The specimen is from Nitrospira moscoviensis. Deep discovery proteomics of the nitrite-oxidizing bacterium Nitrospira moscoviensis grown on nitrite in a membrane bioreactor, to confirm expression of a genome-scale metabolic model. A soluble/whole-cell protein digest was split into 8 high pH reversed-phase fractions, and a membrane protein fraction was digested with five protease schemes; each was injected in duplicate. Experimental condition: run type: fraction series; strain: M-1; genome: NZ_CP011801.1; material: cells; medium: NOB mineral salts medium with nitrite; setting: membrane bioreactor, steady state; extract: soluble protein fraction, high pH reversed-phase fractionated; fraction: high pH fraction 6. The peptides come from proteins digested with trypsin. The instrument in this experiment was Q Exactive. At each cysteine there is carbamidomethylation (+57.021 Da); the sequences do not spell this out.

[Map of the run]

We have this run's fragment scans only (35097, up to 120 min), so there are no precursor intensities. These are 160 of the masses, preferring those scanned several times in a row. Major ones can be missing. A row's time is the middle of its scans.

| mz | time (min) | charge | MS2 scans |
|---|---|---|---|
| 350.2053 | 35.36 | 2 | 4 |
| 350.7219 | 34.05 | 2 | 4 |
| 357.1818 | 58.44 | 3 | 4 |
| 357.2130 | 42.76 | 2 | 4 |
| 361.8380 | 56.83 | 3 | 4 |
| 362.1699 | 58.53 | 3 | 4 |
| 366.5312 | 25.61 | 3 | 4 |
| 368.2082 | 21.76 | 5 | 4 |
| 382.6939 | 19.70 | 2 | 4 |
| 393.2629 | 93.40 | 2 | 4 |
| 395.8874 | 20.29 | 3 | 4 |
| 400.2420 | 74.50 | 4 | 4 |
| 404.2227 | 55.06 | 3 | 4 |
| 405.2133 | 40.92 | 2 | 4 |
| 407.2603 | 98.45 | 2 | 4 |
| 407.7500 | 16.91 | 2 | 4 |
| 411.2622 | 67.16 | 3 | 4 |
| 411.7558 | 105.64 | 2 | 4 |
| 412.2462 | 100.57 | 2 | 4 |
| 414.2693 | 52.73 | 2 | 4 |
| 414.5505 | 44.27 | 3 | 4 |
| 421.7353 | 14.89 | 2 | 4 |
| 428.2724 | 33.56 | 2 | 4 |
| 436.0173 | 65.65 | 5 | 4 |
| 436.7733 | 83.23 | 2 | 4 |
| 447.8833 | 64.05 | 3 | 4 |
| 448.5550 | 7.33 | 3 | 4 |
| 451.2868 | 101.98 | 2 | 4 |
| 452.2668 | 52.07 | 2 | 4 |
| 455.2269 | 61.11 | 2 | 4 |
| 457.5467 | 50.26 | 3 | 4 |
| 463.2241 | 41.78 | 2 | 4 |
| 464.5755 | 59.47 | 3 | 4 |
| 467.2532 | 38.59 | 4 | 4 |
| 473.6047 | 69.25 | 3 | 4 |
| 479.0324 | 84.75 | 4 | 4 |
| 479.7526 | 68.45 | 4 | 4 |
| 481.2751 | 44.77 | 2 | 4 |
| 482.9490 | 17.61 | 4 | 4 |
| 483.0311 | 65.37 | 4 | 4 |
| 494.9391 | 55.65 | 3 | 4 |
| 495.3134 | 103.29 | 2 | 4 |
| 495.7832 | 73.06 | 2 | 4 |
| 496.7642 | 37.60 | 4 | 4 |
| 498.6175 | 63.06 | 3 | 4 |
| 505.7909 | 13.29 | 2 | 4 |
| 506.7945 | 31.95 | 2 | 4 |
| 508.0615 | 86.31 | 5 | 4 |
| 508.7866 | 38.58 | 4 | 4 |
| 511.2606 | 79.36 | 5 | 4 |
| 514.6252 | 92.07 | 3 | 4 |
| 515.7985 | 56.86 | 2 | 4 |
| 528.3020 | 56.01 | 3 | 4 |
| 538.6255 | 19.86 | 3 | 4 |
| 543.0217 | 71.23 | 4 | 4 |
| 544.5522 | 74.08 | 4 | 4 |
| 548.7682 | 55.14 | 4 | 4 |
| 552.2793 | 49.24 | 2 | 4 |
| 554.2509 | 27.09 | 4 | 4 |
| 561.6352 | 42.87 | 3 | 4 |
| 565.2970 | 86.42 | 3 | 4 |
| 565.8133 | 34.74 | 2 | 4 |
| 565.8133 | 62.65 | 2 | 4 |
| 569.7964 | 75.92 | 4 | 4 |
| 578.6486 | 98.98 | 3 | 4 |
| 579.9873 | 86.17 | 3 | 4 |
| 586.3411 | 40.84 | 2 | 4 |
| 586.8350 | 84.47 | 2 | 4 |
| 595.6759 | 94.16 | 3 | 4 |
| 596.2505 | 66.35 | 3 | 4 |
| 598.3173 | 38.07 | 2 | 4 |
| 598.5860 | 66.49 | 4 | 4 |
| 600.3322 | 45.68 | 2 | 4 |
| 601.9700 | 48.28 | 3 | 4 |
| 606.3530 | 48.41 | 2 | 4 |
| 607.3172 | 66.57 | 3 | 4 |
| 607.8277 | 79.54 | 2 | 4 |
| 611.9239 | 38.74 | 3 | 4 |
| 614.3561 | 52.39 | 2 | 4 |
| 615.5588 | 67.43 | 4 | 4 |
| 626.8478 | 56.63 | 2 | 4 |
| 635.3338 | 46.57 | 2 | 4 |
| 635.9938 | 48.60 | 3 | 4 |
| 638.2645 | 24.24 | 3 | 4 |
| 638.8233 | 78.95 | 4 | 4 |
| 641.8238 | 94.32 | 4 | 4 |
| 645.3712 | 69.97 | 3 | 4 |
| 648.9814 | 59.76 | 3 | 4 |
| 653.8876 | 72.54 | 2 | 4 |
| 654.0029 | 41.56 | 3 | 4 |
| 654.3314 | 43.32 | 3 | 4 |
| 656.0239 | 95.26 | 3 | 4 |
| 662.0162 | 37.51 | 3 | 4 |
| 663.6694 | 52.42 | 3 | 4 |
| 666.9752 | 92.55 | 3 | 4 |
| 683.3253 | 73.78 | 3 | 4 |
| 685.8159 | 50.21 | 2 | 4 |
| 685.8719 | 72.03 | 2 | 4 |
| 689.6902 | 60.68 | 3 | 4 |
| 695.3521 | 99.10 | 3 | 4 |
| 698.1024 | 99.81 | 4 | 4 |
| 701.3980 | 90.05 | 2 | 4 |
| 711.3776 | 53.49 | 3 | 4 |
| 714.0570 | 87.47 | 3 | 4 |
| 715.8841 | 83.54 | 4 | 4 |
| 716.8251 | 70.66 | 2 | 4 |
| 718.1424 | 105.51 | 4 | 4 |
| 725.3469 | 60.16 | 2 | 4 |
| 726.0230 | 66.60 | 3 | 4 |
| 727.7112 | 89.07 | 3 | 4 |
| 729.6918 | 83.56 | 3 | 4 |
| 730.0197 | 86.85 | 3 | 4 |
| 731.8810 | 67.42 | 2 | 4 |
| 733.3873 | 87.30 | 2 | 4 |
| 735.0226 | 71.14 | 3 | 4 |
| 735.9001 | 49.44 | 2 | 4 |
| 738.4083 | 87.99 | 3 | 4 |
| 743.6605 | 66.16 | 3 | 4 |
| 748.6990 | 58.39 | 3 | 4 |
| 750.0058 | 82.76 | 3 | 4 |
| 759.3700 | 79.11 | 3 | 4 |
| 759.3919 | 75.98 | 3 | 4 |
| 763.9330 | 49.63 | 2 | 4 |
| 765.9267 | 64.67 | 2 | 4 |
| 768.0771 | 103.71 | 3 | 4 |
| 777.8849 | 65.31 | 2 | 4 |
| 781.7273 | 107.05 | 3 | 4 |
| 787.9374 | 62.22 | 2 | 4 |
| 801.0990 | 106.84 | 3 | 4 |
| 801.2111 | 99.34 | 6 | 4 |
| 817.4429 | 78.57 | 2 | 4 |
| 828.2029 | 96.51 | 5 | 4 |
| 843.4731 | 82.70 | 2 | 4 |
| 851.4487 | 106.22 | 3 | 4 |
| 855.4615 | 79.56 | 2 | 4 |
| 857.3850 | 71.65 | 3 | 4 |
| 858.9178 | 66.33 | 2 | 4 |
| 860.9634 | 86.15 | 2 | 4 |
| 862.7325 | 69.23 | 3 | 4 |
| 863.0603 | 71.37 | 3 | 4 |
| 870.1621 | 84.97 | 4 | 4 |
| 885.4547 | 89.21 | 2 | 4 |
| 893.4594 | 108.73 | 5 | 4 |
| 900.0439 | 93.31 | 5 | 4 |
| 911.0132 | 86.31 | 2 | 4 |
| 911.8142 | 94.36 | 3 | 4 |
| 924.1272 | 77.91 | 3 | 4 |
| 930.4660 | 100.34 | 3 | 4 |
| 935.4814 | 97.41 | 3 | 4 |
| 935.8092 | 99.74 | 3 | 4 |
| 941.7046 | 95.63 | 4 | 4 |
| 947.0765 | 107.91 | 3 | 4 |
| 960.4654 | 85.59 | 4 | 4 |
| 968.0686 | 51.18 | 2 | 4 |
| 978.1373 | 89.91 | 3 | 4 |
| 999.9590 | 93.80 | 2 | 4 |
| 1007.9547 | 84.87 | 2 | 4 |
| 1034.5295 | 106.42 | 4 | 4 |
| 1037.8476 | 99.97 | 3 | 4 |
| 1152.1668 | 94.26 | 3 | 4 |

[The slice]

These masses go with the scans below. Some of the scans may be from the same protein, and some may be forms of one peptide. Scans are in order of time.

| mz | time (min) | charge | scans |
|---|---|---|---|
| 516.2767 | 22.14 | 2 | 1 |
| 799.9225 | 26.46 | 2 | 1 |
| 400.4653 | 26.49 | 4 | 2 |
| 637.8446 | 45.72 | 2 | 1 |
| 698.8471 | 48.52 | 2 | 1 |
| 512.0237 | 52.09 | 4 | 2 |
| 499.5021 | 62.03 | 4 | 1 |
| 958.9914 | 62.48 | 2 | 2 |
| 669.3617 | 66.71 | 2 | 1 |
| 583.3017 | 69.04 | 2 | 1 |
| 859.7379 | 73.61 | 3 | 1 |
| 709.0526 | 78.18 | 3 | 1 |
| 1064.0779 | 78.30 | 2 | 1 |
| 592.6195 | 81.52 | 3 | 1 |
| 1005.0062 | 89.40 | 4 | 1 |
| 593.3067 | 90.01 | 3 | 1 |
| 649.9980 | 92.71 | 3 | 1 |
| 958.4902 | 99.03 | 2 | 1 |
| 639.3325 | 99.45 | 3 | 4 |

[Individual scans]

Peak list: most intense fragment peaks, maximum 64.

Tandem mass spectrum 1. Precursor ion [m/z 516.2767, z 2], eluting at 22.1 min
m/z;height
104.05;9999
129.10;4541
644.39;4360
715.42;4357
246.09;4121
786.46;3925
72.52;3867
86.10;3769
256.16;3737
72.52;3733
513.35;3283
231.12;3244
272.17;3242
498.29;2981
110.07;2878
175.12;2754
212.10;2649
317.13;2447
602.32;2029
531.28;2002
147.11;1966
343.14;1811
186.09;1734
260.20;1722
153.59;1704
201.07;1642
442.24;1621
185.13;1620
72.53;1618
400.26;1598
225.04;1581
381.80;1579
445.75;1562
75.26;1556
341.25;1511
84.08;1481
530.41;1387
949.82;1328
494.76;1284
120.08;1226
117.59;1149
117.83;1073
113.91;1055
Assignments: 175.12 y1, 272.17 y2, 400.26 y3, 513.35 y4, 644.39 y5, 715.42 y6, 786.46 y7, 246.09 b2, 317.13 b3, 442.24 y8-NH3^2, 186.09 int(NA), 84.08 imm(K-NH3), 86.10 imm(L/I), 104.05 imm(M)
Top candidate: MNAAMLKPR (high, 99%)

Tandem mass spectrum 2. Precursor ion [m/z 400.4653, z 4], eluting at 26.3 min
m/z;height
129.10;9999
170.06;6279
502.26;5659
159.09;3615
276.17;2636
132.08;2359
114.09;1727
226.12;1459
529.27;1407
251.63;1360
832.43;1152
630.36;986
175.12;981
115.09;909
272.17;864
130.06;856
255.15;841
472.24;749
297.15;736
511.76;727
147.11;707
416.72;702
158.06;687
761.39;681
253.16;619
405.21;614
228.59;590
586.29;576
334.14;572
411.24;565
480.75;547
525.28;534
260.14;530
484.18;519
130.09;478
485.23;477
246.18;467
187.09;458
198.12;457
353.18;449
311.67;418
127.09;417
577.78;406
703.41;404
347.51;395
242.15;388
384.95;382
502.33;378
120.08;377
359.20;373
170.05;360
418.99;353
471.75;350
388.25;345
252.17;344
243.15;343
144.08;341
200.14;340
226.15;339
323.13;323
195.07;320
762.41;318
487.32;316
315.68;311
Assignments: 175.12 y1, 276.17 y2, 405.21 y3, 502.26 y4, 251.63 y4^2, 630.36 y5, 315.68 y5^2, 761.39 y6, 832.43 y7, 416.72 y7^2, 480.75 y8^2, 529.27 y9^2, 353.18 y9^3, 586.29 y10^2, 485.23 y4-NH3, 471.75 y8-H2O^2, 472.24 y8-NH3^2, 577.78 y10-NH3^2, 411.24 b3-NH3, 525.28 b4-NH3, 311.67 b5-NH3^2, 272.17 a2, 297.15 int(PQA), 159.09 imm(W)
Top candidate: WIKNPQAMKPETR (high, 99%)

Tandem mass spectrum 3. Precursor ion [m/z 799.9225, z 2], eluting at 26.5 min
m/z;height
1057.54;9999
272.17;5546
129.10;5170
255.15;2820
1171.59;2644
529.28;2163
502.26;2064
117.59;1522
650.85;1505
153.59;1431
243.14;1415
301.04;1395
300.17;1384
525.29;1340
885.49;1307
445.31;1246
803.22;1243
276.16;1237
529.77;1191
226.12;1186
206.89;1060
The same neutral mass as scan 2, in a different charge state and at about the same time. Recurring here: that scan's y2, y4 and y9^2.
Assignments: 276.16 y2, 502.26 y4, 1057.54 y9, 529.28 y9^2, 1171.59 y10, 300.17 b2, 525.29 b4-NH3, 272.17 a2, 226.12 int(PQ), 243.14 int(KN)
Top candidate: WIKNPQAMKPETR (fairly high, 90%)

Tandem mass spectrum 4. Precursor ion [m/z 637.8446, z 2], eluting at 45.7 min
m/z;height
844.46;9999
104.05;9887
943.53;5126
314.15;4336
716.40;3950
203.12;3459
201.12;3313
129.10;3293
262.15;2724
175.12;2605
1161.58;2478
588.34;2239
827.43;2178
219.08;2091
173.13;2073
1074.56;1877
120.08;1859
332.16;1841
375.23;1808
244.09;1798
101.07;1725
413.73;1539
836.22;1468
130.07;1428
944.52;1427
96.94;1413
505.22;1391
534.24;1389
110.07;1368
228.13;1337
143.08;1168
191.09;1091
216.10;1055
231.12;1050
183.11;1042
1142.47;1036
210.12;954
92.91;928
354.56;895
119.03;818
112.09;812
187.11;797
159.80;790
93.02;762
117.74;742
Assignments: 175.12 y1, 262.15 y2, 375.23 y3, 588.34 y5, 716.40 y6, 844.46 y7, 943.53 y8, 1074.56 y9, 1161.58 y10, 201.12 b2, 332.16 b3, 827.43 y7-NH3, 413.73 y7-H2O^2, 183.11 b2-H2O, 314.15 b3-H2O, 173.13 a2, 191.09 int(SM-CO), 203.12 int(MV-CO), 219.08 int(SM), 228.13 int(VQ), 231.12 int(MV), 101.07 imm(Q), 104.05 imm(M), 112.09 imm(R-NH3)
Top candidate: ISMVQQNVLSR (high, 99%)

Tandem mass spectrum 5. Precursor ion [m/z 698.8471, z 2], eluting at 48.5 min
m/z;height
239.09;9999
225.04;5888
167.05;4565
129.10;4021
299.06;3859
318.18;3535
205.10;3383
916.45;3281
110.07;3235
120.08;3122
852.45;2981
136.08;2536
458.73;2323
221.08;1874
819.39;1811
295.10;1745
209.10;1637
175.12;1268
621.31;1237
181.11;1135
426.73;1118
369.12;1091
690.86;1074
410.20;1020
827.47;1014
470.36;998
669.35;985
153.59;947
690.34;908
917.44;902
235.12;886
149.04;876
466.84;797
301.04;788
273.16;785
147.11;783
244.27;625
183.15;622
Assignments: 147.11 y1, 819.39 y8, 410.20 y8^2, 916.45 y9, 458.73 y9^2, 205.10 b2, 318.18 b3, 129.10 y1-H2O, 852.45 y9-CH4SO, 426.73 y9-CH4SO^2, 690.34 prec-NH3^2, 120.08 imm(F), 136.08 imm(Y)
Top candidate: FGLYPPGATM[Oxidation]AQK (fairly high, 90%)

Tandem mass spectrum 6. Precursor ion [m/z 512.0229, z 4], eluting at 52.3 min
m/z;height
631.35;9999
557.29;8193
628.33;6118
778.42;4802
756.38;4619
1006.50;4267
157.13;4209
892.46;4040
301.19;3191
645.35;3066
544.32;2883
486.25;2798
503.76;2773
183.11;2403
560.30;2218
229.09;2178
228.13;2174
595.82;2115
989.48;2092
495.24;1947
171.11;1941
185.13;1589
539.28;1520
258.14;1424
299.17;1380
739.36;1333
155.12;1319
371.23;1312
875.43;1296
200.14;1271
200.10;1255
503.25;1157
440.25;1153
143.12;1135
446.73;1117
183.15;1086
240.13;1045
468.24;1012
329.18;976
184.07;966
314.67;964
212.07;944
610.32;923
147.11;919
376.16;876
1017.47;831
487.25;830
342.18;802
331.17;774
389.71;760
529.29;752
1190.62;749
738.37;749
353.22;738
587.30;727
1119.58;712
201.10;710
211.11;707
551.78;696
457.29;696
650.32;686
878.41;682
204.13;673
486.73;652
Assignments: 147.11 y1, 204.13 y2, 301.19 y3, 457.29 y4, 544.32 y5, 631.35 y6, 778.42 y7, 389.71 y7^2, 892.46 y8, 446.73 y8^2, 1006.50 y9, 503.76 y9^2, 1119.58 y10, 560.30 y10^2, 1190.62 y11, 595.82 y11^2, 645.35 y12^2, 258.14 b2, 371.23 b3, 486.25 b4, 557.29 b5, 628.33 b6, 314.67 b6^2, 756.38 b7, 875.43 y8-NH3, 989.48 y9-NH3, 495.24 y9-NH3^2, 551.78 y10-NH3^2, 587.30 y11-NH3^2, 240.13 b2-H2O, 353.22 b3-H2O, 468.24 b4-H2O, 539.28 b5-H2O, 610.32 b6-H2O, 738.37 b7-H2O, 739.36 b7-NH3, 529.29 a5, 143.12 int(VA-CO), 157.13 int(AL-CO), 171.11 int(VA), 185.13 int(AL), 200.10 int(AQ), 200.14 int(QV-CO), 201.10 int(NN-CO), 228.13 int(QV), 229.09 int(NN), 299.17 int(AQV), 331.17 int(SSR), 342.18 int(LNN), 376.16 int(NNF)
Top candidate: KELDAAQVALNNFSSRPGK (high, 99%)

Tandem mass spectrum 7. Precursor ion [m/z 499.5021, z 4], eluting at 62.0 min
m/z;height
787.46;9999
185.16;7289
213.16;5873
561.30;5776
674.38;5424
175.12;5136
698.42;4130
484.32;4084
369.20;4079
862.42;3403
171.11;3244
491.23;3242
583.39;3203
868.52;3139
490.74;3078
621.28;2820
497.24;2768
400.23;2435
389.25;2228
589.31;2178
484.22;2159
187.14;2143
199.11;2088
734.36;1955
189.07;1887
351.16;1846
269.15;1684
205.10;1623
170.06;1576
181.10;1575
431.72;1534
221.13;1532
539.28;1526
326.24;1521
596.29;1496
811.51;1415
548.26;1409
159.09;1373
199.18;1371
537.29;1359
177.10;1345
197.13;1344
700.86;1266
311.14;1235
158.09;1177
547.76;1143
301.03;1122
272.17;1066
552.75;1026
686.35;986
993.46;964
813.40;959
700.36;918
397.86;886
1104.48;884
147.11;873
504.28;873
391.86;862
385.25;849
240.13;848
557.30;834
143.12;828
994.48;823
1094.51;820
Assignments: 175.12 y1, 369.20 y3, 484.22 y4, 621.28 y5, 311.14 y5^2, 734.36 y6, 862.42 y8, 431.72 y8^2, 993.46 y9, 497.24 y9^2, 1094.51 y10, 547.76 y10^2, 596.29 y11^2, 397.86 y11^3, 557.30 b6, 813.40 b16^2, 158.09 y1-NH3, 539.28 b6-H2O, 686.35 b7-H2O, 548.26 y10^2+i
Top candidate: EGVTIGFVPTMGALHDGHR at M+1 (high, 99%)

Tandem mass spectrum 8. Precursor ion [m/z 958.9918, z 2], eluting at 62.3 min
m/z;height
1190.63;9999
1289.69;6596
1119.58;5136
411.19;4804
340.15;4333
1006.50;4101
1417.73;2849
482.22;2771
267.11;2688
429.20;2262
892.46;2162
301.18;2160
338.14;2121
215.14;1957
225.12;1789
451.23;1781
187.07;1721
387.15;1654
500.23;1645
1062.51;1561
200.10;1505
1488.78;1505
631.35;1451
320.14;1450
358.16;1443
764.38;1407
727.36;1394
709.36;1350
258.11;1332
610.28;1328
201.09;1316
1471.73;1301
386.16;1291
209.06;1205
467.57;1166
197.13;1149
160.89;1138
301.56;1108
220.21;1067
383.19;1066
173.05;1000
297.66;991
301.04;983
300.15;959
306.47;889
Relative to scan 6, this peptide measures about 128.09 Da lighter. Recurring here: scan 6's y3, y6, y8, y9, y10 and y11. Moved by the same mass: that scan's b4 to 358.16 (b3 here), b5 to 429.20 (b4 here), b6 to 500.23 (b5 here).
Assignments: 301.18 y3, 631.35 y6, 892.46 y8, 1006.50 y9, 1119.58 y10, 1190.63 y11, 1289.69 y12, 1417.73 y13, 1488.78 y14, 358.16 b3, 429.20 b4, 500.23 b5, 727.36 b7, 225.12 b2-H2O, 340.15 b3-H2O, 411.19 b4-H2O, 482.22 b5-H2O, 610.28 b6-H2O, 709.36 b7-H2O, 215.14 a2, 187.07 int(DA), 200.10 int(AQ), 258.11 int(DAA), 300.15 int(LDA)
Top candidate: ELDAAQVALNNFSSRPGK (high, 99%)

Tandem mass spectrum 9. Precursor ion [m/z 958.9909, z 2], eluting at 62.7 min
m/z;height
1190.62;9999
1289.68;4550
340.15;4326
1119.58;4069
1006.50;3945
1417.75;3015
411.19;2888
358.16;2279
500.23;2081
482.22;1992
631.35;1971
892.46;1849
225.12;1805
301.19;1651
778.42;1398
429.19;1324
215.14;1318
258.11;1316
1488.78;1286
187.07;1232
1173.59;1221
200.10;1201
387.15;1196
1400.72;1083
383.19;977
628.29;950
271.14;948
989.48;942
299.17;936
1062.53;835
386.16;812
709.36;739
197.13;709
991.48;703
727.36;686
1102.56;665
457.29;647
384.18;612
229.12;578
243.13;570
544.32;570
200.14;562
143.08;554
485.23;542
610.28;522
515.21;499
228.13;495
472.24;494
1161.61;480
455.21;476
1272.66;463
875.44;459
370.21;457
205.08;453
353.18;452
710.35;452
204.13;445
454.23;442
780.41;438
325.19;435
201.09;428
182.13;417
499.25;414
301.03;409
Same precursor as scan 8 and at about the same time. Shared peaks include that scan's y6, y8, y9, y10, y11, y12, y13 and y14.
Assignments: 204.13 y2, 301.19 y3, 457.29 y4, 544.32 y5, 631.35 y6, 778.42 y7, 892.46 y8, 1006.50 y9, 1119.58 y10, 1190.62 y11, 1289.68 y12, 1417.75 y13, 1488.78 y14, 780.41 y15^2, 243.13 b2, 358.16 b3, 429.19 b4, 500.23 b5, 628.29 b6, 727.36 b7, 875.44 y8-NH3, 989.48 y9-NH3, 1102.56 y10-NH3, 1173.59 y11-NH3, 1272.66 y12-NH3, 1400.72 y13-NH3, 225.12 b2-H2O, 340.15 b3-H2O, 411.19 b4-H2O, 482.22 b5-H2O, 610.28 b6-H2O, 709.36 b7-H2O, 215.14 a2, 472.24 a5, 143.08 int(AA), 187.07 int(DA), 200.10 int(AQ), 200.14 int(QV-CO), 228.13 int(QV), 229.12 int(LD), 258.11 int(DAA), 271.14 int(AAQ), 299.17 int(AQV), 370.21 int(AAQV), 386.16 int(DAAQ)
Top candidate: ELDAAQVALNNFSSRPGK (high, 99%)

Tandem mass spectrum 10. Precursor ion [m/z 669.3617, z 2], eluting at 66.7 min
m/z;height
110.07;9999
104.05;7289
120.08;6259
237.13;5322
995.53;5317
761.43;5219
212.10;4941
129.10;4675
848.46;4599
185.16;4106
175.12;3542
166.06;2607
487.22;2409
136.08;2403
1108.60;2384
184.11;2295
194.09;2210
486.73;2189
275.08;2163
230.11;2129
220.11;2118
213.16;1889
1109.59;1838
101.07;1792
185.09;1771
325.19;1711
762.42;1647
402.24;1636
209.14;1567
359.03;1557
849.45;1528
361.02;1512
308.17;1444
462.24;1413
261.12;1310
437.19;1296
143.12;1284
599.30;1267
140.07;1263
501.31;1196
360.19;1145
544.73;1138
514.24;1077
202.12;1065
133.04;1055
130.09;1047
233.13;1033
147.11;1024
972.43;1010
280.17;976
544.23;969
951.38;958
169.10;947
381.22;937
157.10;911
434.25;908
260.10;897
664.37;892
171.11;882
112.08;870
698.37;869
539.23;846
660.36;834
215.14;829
Assignments: 175.12 y1, 402.24 y3, 501.31 y4, 664.37 y5, 761.43 y6, 381.22 y6^2, 848.46 y7, 995.53 y8, 1108.60 y9, 230.11 b2, 212.10 b2-H2O, 325.19 b3-H2O, 101.07 a1, 202.12 a2, 660.36 prec-H2O^2, 360.19 int(PYV), 120.08 imm(F), 136.08 imm(Y)
Top candidate: QTIFSPYVLNR (high, 99%)

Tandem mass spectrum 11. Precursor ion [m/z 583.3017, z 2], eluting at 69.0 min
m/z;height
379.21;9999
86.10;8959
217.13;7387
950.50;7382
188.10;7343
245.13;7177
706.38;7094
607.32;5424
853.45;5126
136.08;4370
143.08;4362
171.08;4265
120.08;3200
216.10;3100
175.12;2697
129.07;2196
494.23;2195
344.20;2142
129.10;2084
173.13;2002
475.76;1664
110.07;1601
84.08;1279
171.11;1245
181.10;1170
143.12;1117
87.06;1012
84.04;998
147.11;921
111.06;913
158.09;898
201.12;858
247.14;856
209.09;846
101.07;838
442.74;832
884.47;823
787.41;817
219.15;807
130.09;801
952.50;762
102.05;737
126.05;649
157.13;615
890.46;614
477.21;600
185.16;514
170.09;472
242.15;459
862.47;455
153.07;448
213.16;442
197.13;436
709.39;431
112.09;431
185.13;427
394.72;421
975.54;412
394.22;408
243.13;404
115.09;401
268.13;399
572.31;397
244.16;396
Assignments: 175.12 y1, 379.21 y3, 494.23 y4, 607.32 y5, 706.38 y6, 853.45 y7, 950.50 y8, 475.76 y8^2, 216.10 b2, 158.09 y1-NH3, 477.21 y4-NH3, 87.06 a1, 188.10 a2, 185.16 int(VL-CO), 213.16 int(VL), 217.13 int(PF-CO), 219.15 int(FV-CO), 245.13 int(PF), 247.14 int(FV), 344.20 int(PFV), 572.31 int(PFVLD), 86.10 imm(L/I), 112.09 imm(R-NH3), 120.08 imm(F)
Top candidate: NTPFVLDGFR (high, 99%)

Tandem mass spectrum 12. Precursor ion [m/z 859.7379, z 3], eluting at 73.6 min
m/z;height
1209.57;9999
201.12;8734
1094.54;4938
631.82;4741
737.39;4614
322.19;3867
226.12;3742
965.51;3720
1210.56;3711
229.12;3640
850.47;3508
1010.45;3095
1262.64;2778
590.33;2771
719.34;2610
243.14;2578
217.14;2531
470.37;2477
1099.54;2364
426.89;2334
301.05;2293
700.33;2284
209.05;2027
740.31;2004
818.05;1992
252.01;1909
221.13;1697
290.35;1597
Assignments: 590.33 y5, 737.39 y6, 850.47 y7, 965.51 y8, 1094.54 y9, 1209.57 y10, 1010.45 y17^2, 229.12 b2, 201.12 a2, 243.14 int(NK)
Top candidate: DLSNKSEMSTFKDEDIFNTISR (fairly high, 90%)

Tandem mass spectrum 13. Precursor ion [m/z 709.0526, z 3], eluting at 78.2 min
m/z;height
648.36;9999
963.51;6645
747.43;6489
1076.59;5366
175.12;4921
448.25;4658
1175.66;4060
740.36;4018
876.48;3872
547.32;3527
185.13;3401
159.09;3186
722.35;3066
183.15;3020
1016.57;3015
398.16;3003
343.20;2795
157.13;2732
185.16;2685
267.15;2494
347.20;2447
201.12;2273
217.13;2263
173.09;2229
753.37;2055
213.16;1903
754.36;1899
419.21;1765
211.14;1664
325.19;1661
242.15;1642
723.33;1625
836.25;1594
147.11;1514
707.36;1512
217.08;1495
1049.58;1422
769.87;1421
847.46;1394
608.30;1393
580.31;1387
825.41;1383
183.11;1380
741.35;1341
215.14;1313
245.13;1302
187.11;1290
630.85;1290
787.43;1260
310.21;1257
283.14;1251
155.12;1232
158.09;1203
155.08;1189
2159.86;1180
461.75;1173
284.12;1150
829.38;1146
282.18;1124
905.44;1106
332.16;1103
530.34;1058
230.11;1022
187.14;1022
Assignments: 175.12 y1, 347.20 y3, 448.25 y4, 547.32 y5, 648.36 y6, 747.43 y7, 876.48 y8, 963.51 y9, 1076.59 y10, 1175.66 y11, 185.13 b2, 242.15 b3, 343.20 b4, 740.36 b8, 158.09 y1-NH3, 325.19 b4-H2O, 608.30 b7-H2O, 722.35 b8-H2O, 723.33 b8-NH3, 157.13 a2, 155.08 int(TA-H2O), 173.09 int(TA), 183.11 int(LS-H2O), 183.15 int(PI-CO), 185.16 int(IV-CO), 201.12 int(LS), 211.14 int(PI), 213.16 int(IV), 217.08 int(SE), 230.11 int(AGT), 284.12 int(PAD), 310.21 int(PIV), 398.16 int(PADN)
Top candidate: IAGTPADNPIVLSEVTVTATR (high, 99%)

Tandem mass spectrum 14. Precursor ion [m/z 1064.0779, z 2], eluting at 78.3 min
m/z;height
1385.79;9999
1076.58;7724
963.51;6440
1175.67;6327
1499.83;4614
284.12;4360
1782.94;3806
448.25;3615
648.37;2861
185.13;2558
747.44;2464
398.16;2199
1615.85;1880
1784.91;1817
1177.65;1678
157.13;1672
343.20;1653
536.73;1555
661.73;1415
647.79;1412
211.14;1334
Assignments: 448.25 y4, 648.37 y6, 747.44 y7, 963.51 y9, 1076.58 y10, 1175.67 y11, 1385.79 y13, 1499.83 y14, 1782.94 y17, 185.13 b2, 343.20 b4, 157.13 a2, 211.14 int(PI), 284.12 int(PAD), 398.16 int(PADN)
Top candidate: IAGTPADNPIVLSEVTVTATR at M+2 (high, 99%)

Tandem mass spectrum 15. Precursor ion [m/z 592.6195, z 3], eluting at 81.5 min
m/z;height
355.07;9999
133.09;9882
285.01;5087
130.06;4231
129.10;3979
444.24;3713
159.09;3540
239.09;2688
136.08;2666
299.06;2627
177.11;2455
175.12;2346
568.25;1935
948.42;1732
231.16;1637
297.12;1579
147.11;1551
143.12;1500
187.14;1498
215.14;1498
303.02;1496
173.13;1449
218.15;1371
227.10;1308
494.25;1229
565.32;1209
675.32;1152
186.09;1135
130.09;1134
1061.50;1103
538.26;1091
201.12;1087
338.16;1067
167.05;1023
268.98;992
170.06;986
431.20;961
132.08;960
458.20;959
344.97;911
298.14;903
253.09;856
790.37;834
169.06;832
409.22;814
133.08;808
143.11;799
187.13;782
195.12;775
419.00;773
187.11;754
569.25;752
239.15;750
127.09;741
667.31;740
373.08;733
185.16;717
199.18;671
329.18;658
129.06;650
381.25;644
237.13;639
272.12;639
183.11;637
Assignments: 175.12 y1, 409.22 y3, 538.26 y4, 675.32 y5, 338.16 y5^2, 431.20 y6^2, 948.42 y7, 1061.50 y8, 169.06 b2-H2O, 297.12 b3-H2O, 159.09 imm(W)
Top candidate: EGQWTLLSWHESFR (high, 99%)

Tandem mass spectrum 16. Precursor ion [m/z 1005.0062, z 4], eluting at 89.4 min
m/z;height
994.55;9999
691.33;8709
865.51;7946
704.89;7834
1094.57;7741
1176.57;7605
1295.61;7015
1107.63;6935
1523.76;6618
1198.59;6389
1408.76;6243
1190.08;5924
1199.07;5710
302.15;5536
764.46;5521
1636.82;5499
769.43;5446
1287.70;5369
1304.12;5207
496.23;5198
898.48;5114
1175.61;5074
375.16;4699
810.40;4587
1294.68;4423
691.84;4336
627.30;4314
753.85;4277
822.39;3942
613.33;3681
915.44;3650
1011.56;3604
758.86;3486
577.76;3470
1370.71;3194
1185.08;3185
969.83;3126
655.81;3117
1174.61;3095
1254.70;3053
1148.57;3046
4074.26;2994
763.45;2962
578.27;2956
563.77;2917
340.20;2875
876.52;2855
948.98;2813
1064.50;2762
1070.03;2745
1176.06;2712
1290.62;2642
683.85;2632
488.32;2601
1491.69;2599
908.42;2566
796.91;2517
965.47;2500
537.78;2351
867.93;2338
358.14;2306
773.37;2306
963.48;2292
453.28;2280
Assignments: 488.32 y4, 764.46 y6, 865.51 y7, 994.55 y8, 1107.63 y9, 1254.70 y10, 1408.76 y12, 704.89 y12^2, 1198.59 b21^2, 1304.12 b23^2, 1176.57 b31^3, 1294.68 y11-NH3, 1190.08 b21-NH3^2, 1295.61 b23-NH3^2, 302.15 int(PGF)
Top candidate: QERPSTLTQQQLDQDRNQAGTPNPGFLETYLTLVR at M+2 (very low, 30%); or QERPSTLTQQQLDQDRN[Deamidated]QAGTPNPGFLETYLTLVR at M+1 (very low, 10%); or other (low, 60%)
Deamidation and a 13C precursor both add about 1 Da.

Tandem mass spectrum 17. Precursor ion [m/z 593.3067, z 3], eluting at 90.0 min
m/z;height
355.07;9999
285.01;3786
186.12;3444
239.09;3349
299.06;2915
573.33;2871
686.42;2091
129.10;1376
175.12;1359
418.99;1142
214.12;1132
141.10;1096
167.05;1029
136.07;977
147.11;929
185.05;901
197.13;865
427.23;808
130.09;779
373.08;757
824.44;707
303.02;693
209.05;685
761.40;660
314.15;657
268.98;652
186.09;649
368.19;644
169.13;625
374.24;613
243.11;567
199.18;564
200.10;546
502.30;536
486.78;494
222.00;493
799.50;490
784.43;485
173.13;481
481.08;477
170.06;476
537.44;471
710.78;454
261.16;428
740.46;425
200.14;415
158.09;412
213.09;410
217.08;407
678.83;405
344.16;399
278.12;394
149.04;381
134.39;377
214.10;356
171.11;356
Assignments: 147.11 y1, 374.24 y3, 502.30 y4, 573.33 y5, 686.42 y6, 799.50 y7, 214.12 b2, 129.10 y1-H2O, 130.09 y1-NH3, 368.19 b4-H2O, 186.12 a2, 314.15 int(AQN), 427.23 int(IAQN)
Top candidate: NVTAMFADEIIAQNIK (fairly high, 90%)

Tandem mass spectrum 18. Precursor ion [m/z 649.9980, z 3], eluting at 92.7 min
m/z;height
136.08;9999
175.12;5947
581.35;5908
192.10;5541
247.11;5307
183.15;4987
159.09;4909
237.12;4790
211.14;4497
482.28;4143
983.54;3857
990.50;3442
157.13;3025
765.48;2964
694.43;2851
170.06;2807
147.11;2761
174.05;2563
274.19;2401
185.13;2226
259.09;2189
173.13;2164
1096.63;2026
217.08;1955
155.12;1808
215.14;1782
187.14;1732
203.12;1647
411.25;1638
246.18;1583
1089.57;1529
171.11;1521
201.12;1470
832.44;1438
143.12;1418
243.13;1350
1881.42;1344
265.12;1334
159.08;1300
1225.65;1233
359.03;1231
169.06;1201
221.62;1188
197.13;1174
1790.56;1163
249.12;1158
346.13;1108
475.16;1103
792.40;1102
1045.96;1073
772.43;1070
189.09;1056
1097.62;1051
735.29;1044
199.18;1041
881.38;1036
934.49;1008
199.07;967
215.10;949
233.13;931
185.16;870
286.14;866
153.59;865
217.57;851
Assignments: 175.12 y1, 274.19 y2, 411.25 y3, 482.28 y4, 581.35 y5, 694.43 y6, 765.48 y7, 983.54 y8, 1096.63 y9, 1225.65 y10, 265.12 b2, 247.11 b2-H2O, 237.12 a2, 143.12 int(VA-CO), 157.13 int(AI-CO), 171.11 int(VA), 173.13 int(LS-CO), 185.13 int(AI), 187.14 int(TL-CO), 189.09 int(SE-CO), 197.13 int(TL-H2O), 199.07 int(SE-H2O), 201.12 int(LS), 215.14 int(TL), 217.08 int(SE), 243.13 int(EI), 259.09 int(EE), 475.16 int(SEEE), 136.08 imm(Y), 159.09 imm(W)
Top candidate: YTLSEEEIW[Dioxidation]AIVAHVR (fairly high, 90%)

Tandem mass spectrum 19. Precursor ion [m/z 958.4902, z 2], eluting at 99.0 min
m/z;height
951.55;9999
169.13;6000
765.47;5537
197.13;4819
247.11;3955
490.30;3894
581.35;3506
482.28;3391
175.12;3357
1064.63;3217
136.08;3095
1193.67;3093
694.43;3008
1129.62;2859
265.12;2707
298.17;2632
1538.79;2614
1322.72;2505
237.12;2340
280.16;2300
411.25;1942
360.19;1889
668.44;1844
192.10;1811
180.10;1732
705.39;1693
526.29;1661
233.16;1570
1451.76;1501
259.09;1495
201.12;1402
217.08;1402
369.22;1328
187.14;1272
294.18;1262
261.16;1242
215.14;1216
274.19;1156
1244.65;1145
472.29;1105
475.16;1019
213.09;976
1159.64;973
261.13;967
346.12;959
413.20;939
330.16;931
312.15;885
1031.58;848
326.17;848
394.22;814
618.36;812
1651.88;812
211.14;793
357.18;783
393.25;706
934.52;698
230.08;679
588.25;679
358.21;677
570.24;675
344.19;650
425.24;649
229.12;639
Against scan 18, this peptide measures about 32.01 Da lighter. The peaks in common include scan 18's b2, y1, y2, y3, y4, y5, y6 and y7. Moved by the same mass: that scan's y8 to 951.55, y9 to 1064.63.
Assignments: 175.12 y1, 274.19 y2, 411.25 y3, 482.28 y4, 581.35 y5, 694.43 y6, 765.47 y7, 951.55 y8, 1064.63 y9, 1193.67 y10, 1322.72 y11, 1451.76 y12, 1538.79 y13, 1651.88 y14, 265.12 b2, 394.22 y3-NH3, 934.52 y8-NH3, 247.11 b2-H2O, 360.19 b3-H2O, 237.12 a2, 187.14 int(TL-CO), 197.13 int(TL-H2O), 201.12 int(LS), 215.14 int(TL), 217.08 int(SE), 259.09 int(EE), 312.15 int(LSE-H2O), 330.16 int(LSE), 346.12 int(SEE), 475.16 int(SEEE), 136.08 imm(Y)
Top candidate: YTLSEEEIWAIVAHVR (fairly high, 90%)
Probably mixed in: FLPVTIDPDIVSGAPVFK [z=2] - 261.16 b2, 294.18 y2, 358.21 b3, 393.25 y3, 490.30 y4, 618.36 y6, 705.39 y7, 1129.62 y11, 1244.65 y12

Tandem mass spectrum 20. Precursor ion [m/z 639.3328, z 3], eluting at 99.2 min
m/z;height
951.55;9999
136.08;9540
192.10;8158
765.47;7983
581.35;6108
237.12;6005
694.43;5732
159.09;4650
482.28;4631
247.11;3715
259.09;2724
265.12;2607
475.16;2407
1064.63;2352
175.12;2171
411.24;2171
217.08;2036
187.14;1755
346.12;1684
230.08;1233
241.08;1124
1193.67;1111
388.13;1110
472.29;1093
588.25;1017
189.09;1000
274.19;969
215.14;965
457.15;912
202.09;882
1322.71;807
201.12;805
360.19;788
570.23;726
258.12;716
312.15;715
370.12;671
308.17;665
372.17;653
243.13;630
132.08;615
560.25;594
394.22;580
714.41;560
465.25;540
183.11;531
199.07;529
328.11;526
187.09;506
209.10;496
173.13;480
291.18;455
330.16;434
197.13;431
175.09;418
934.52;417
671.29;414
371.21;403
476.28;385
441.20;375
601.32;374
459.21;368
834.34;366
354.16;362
The same neutral mass as scan 19, at another charge and at about the same time. Recurring here: that scan's y4, y5, y6, y7, y8, y9, y10 and y11.
Assignments: 175.12 y1, 274.19 y2, 411.24 y3, 482.28 y4, 581.35 y5, 291.18 y5^2, 694.43 y6, 765.47 y7, 951.55 y8, 476.28 y8^2, 1064.63 y9, 1193.67 y10, 1322.71 y11, 265.12 b2, 394.22 y3-NH3, 465.25 y4-NH3, 934.52 y8-NH3, 247.11 b2-H2O, 360.19 b3-H2O, 834.34 b7-H2O, 237.12 a2, 173.13 int(LS-CO), 183.11 int(LS-H2O), 187.14 int(TL-CO), 189.09 int(SE-CO), 197.13 int(TL-H2O), 199.07 int(SE-H2O), 201.12 int(LS), 209.10 int(AH), 215.14 int(TL), 217.08 int(SE), 241.08 int(EE-H2O), 243.13 int(EI), 258.12 int(WA), 259.09 int(EE), 308.17 int(VAH), 312.15 int(LSE-H2O), 328.11 int(SEE-H2O), 330.16 int(LSE), 346.12 int(SEE), 354.16 int(EEI-H2O), 370.12 int(EEE-H2O), 371.21 int(IWA), 372.17 int(EEI), 388.13 int(EEE), 459.21 int(LSEE), 475.16 int(SEEE), 136.08 imm(Y), 159.09 imm(W)
Top candidate: YTLSEEEIWAIVAHVR (high, 99%)

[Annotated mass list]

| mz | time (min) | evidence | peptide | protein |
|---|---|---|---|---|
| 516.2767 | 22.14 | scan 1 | MNAAMLKPR | non-specific protein-tyrosine kinase (A0A0K2GFR4) |
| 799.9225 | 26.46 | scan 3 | WIKNPQAMKPETR | Putative dihem cytochrome c (A0A0K2G990) |
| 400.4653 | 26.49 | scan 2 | WIKNPQAMKPETR | Putative dihem cytochrome c (A0A0K2G990) |
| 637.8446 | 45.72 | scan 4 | ISMVQQNVLSR | non-specific protein-tyrosine kinase (A0A0K2GFR4) |
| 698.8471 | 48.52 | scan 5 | FGLYPPGATM[Oxidation]AQK | non-specific protein-tyrosine kinase (A0A0K2GFR4) |
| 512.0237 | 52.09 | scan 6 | KELDAAQVALNNFSSRPGK | Putative dihem cytochrome c (A0A0K2G990) |
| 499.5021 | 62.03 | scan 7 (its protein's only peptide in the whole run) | EGVTIGFVPTMGALHDGHR at M+1 | panC (rests on one peptide) |
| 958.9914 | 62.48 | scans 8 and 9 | ELDAAQVALNNFSSRPGK | Putative dihem cytochrome c (A0A0K2G990) |
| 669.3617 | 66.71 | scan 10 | QTIFSPYVLNR | TonB-dependent receptor (A0A0K2GAR6) |
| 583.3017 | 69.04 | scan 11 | NTPFVLDGFR | TonB-dependent receptor (A0A0K2GAR6) |
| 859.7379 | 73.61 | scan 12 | DLSNKSEMSTFKDEDIFNTISR | Putative dihem cytochrome c (A0A0K2G990) |
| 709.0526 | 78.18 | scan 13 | IAGTPADNPIVLSEVTVTATR | TonB-dependent receptor (A0A0K2GAR6) |
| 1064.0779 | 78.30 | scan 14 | IAGTPADNPIVLSEVTVTATR at M+2 | TonB-dependent receptor (A0A0K2GAR6) |
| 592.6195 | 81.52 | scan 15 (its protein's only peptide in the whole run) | EGQWTLLSWHESFR | SnoaL-like domain-containing protein (A0A0K2GBB4) (rests on one peptide) |
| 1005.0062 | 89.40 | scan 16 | QERPSTLTQQQLDQDRNQAGTPNPGFLETYLTLVR at M+2 (only a guess) | TonB-dependent receptor (A0A0K2GAR6), if the peptide is right |
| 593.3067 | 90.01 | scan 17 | NVTAMFADEIIAQNIK | non-specific protein-tyrosine kinase (A0A0K2GFR4) |
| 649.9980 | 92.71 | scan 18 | YTLSEEEIW[Dioxidation]AIVAHVR | Putative dihem cytochrome c (A0A0K2G990) |
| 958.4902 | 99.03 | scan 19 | YTLSEEEIWAIVAHVR | Putative dihem cytochrome c (A0A0K2G990) |
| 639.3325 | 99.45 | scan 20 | YTLSEEEIWAIVAHVR | Putative dihem cytochrome c (A0A0K2G990) |

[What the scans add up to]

- Scans 1, 4, 5 and 17: 4 peptides of non-specific protein-tyrosine kinase (NITMOv2_3413, A0A0K2GFR4). These scans cover residues 1-9, 74-84, 94-106 and 147-162 of its 802 residues.
- Scans 2, 3, 6, 8, 9, 12, 18, 19 and 20: 5 peptides of Putative dihem cytochrome c (NITMOv2_0741, A0A0K2G990). These scans cover residues 68-89, 116-131, 202-220 and 285-297 of its 333 residues.
- Scans 10, 11, 13 and 14: 3 peptides of TonB-dependent receptor (NITMOv2_1614, A0A0K2GAR6). These scans cover residues 42-62, 413-423 and 599-608 of its 715 residues. Scan 16 may belong here too.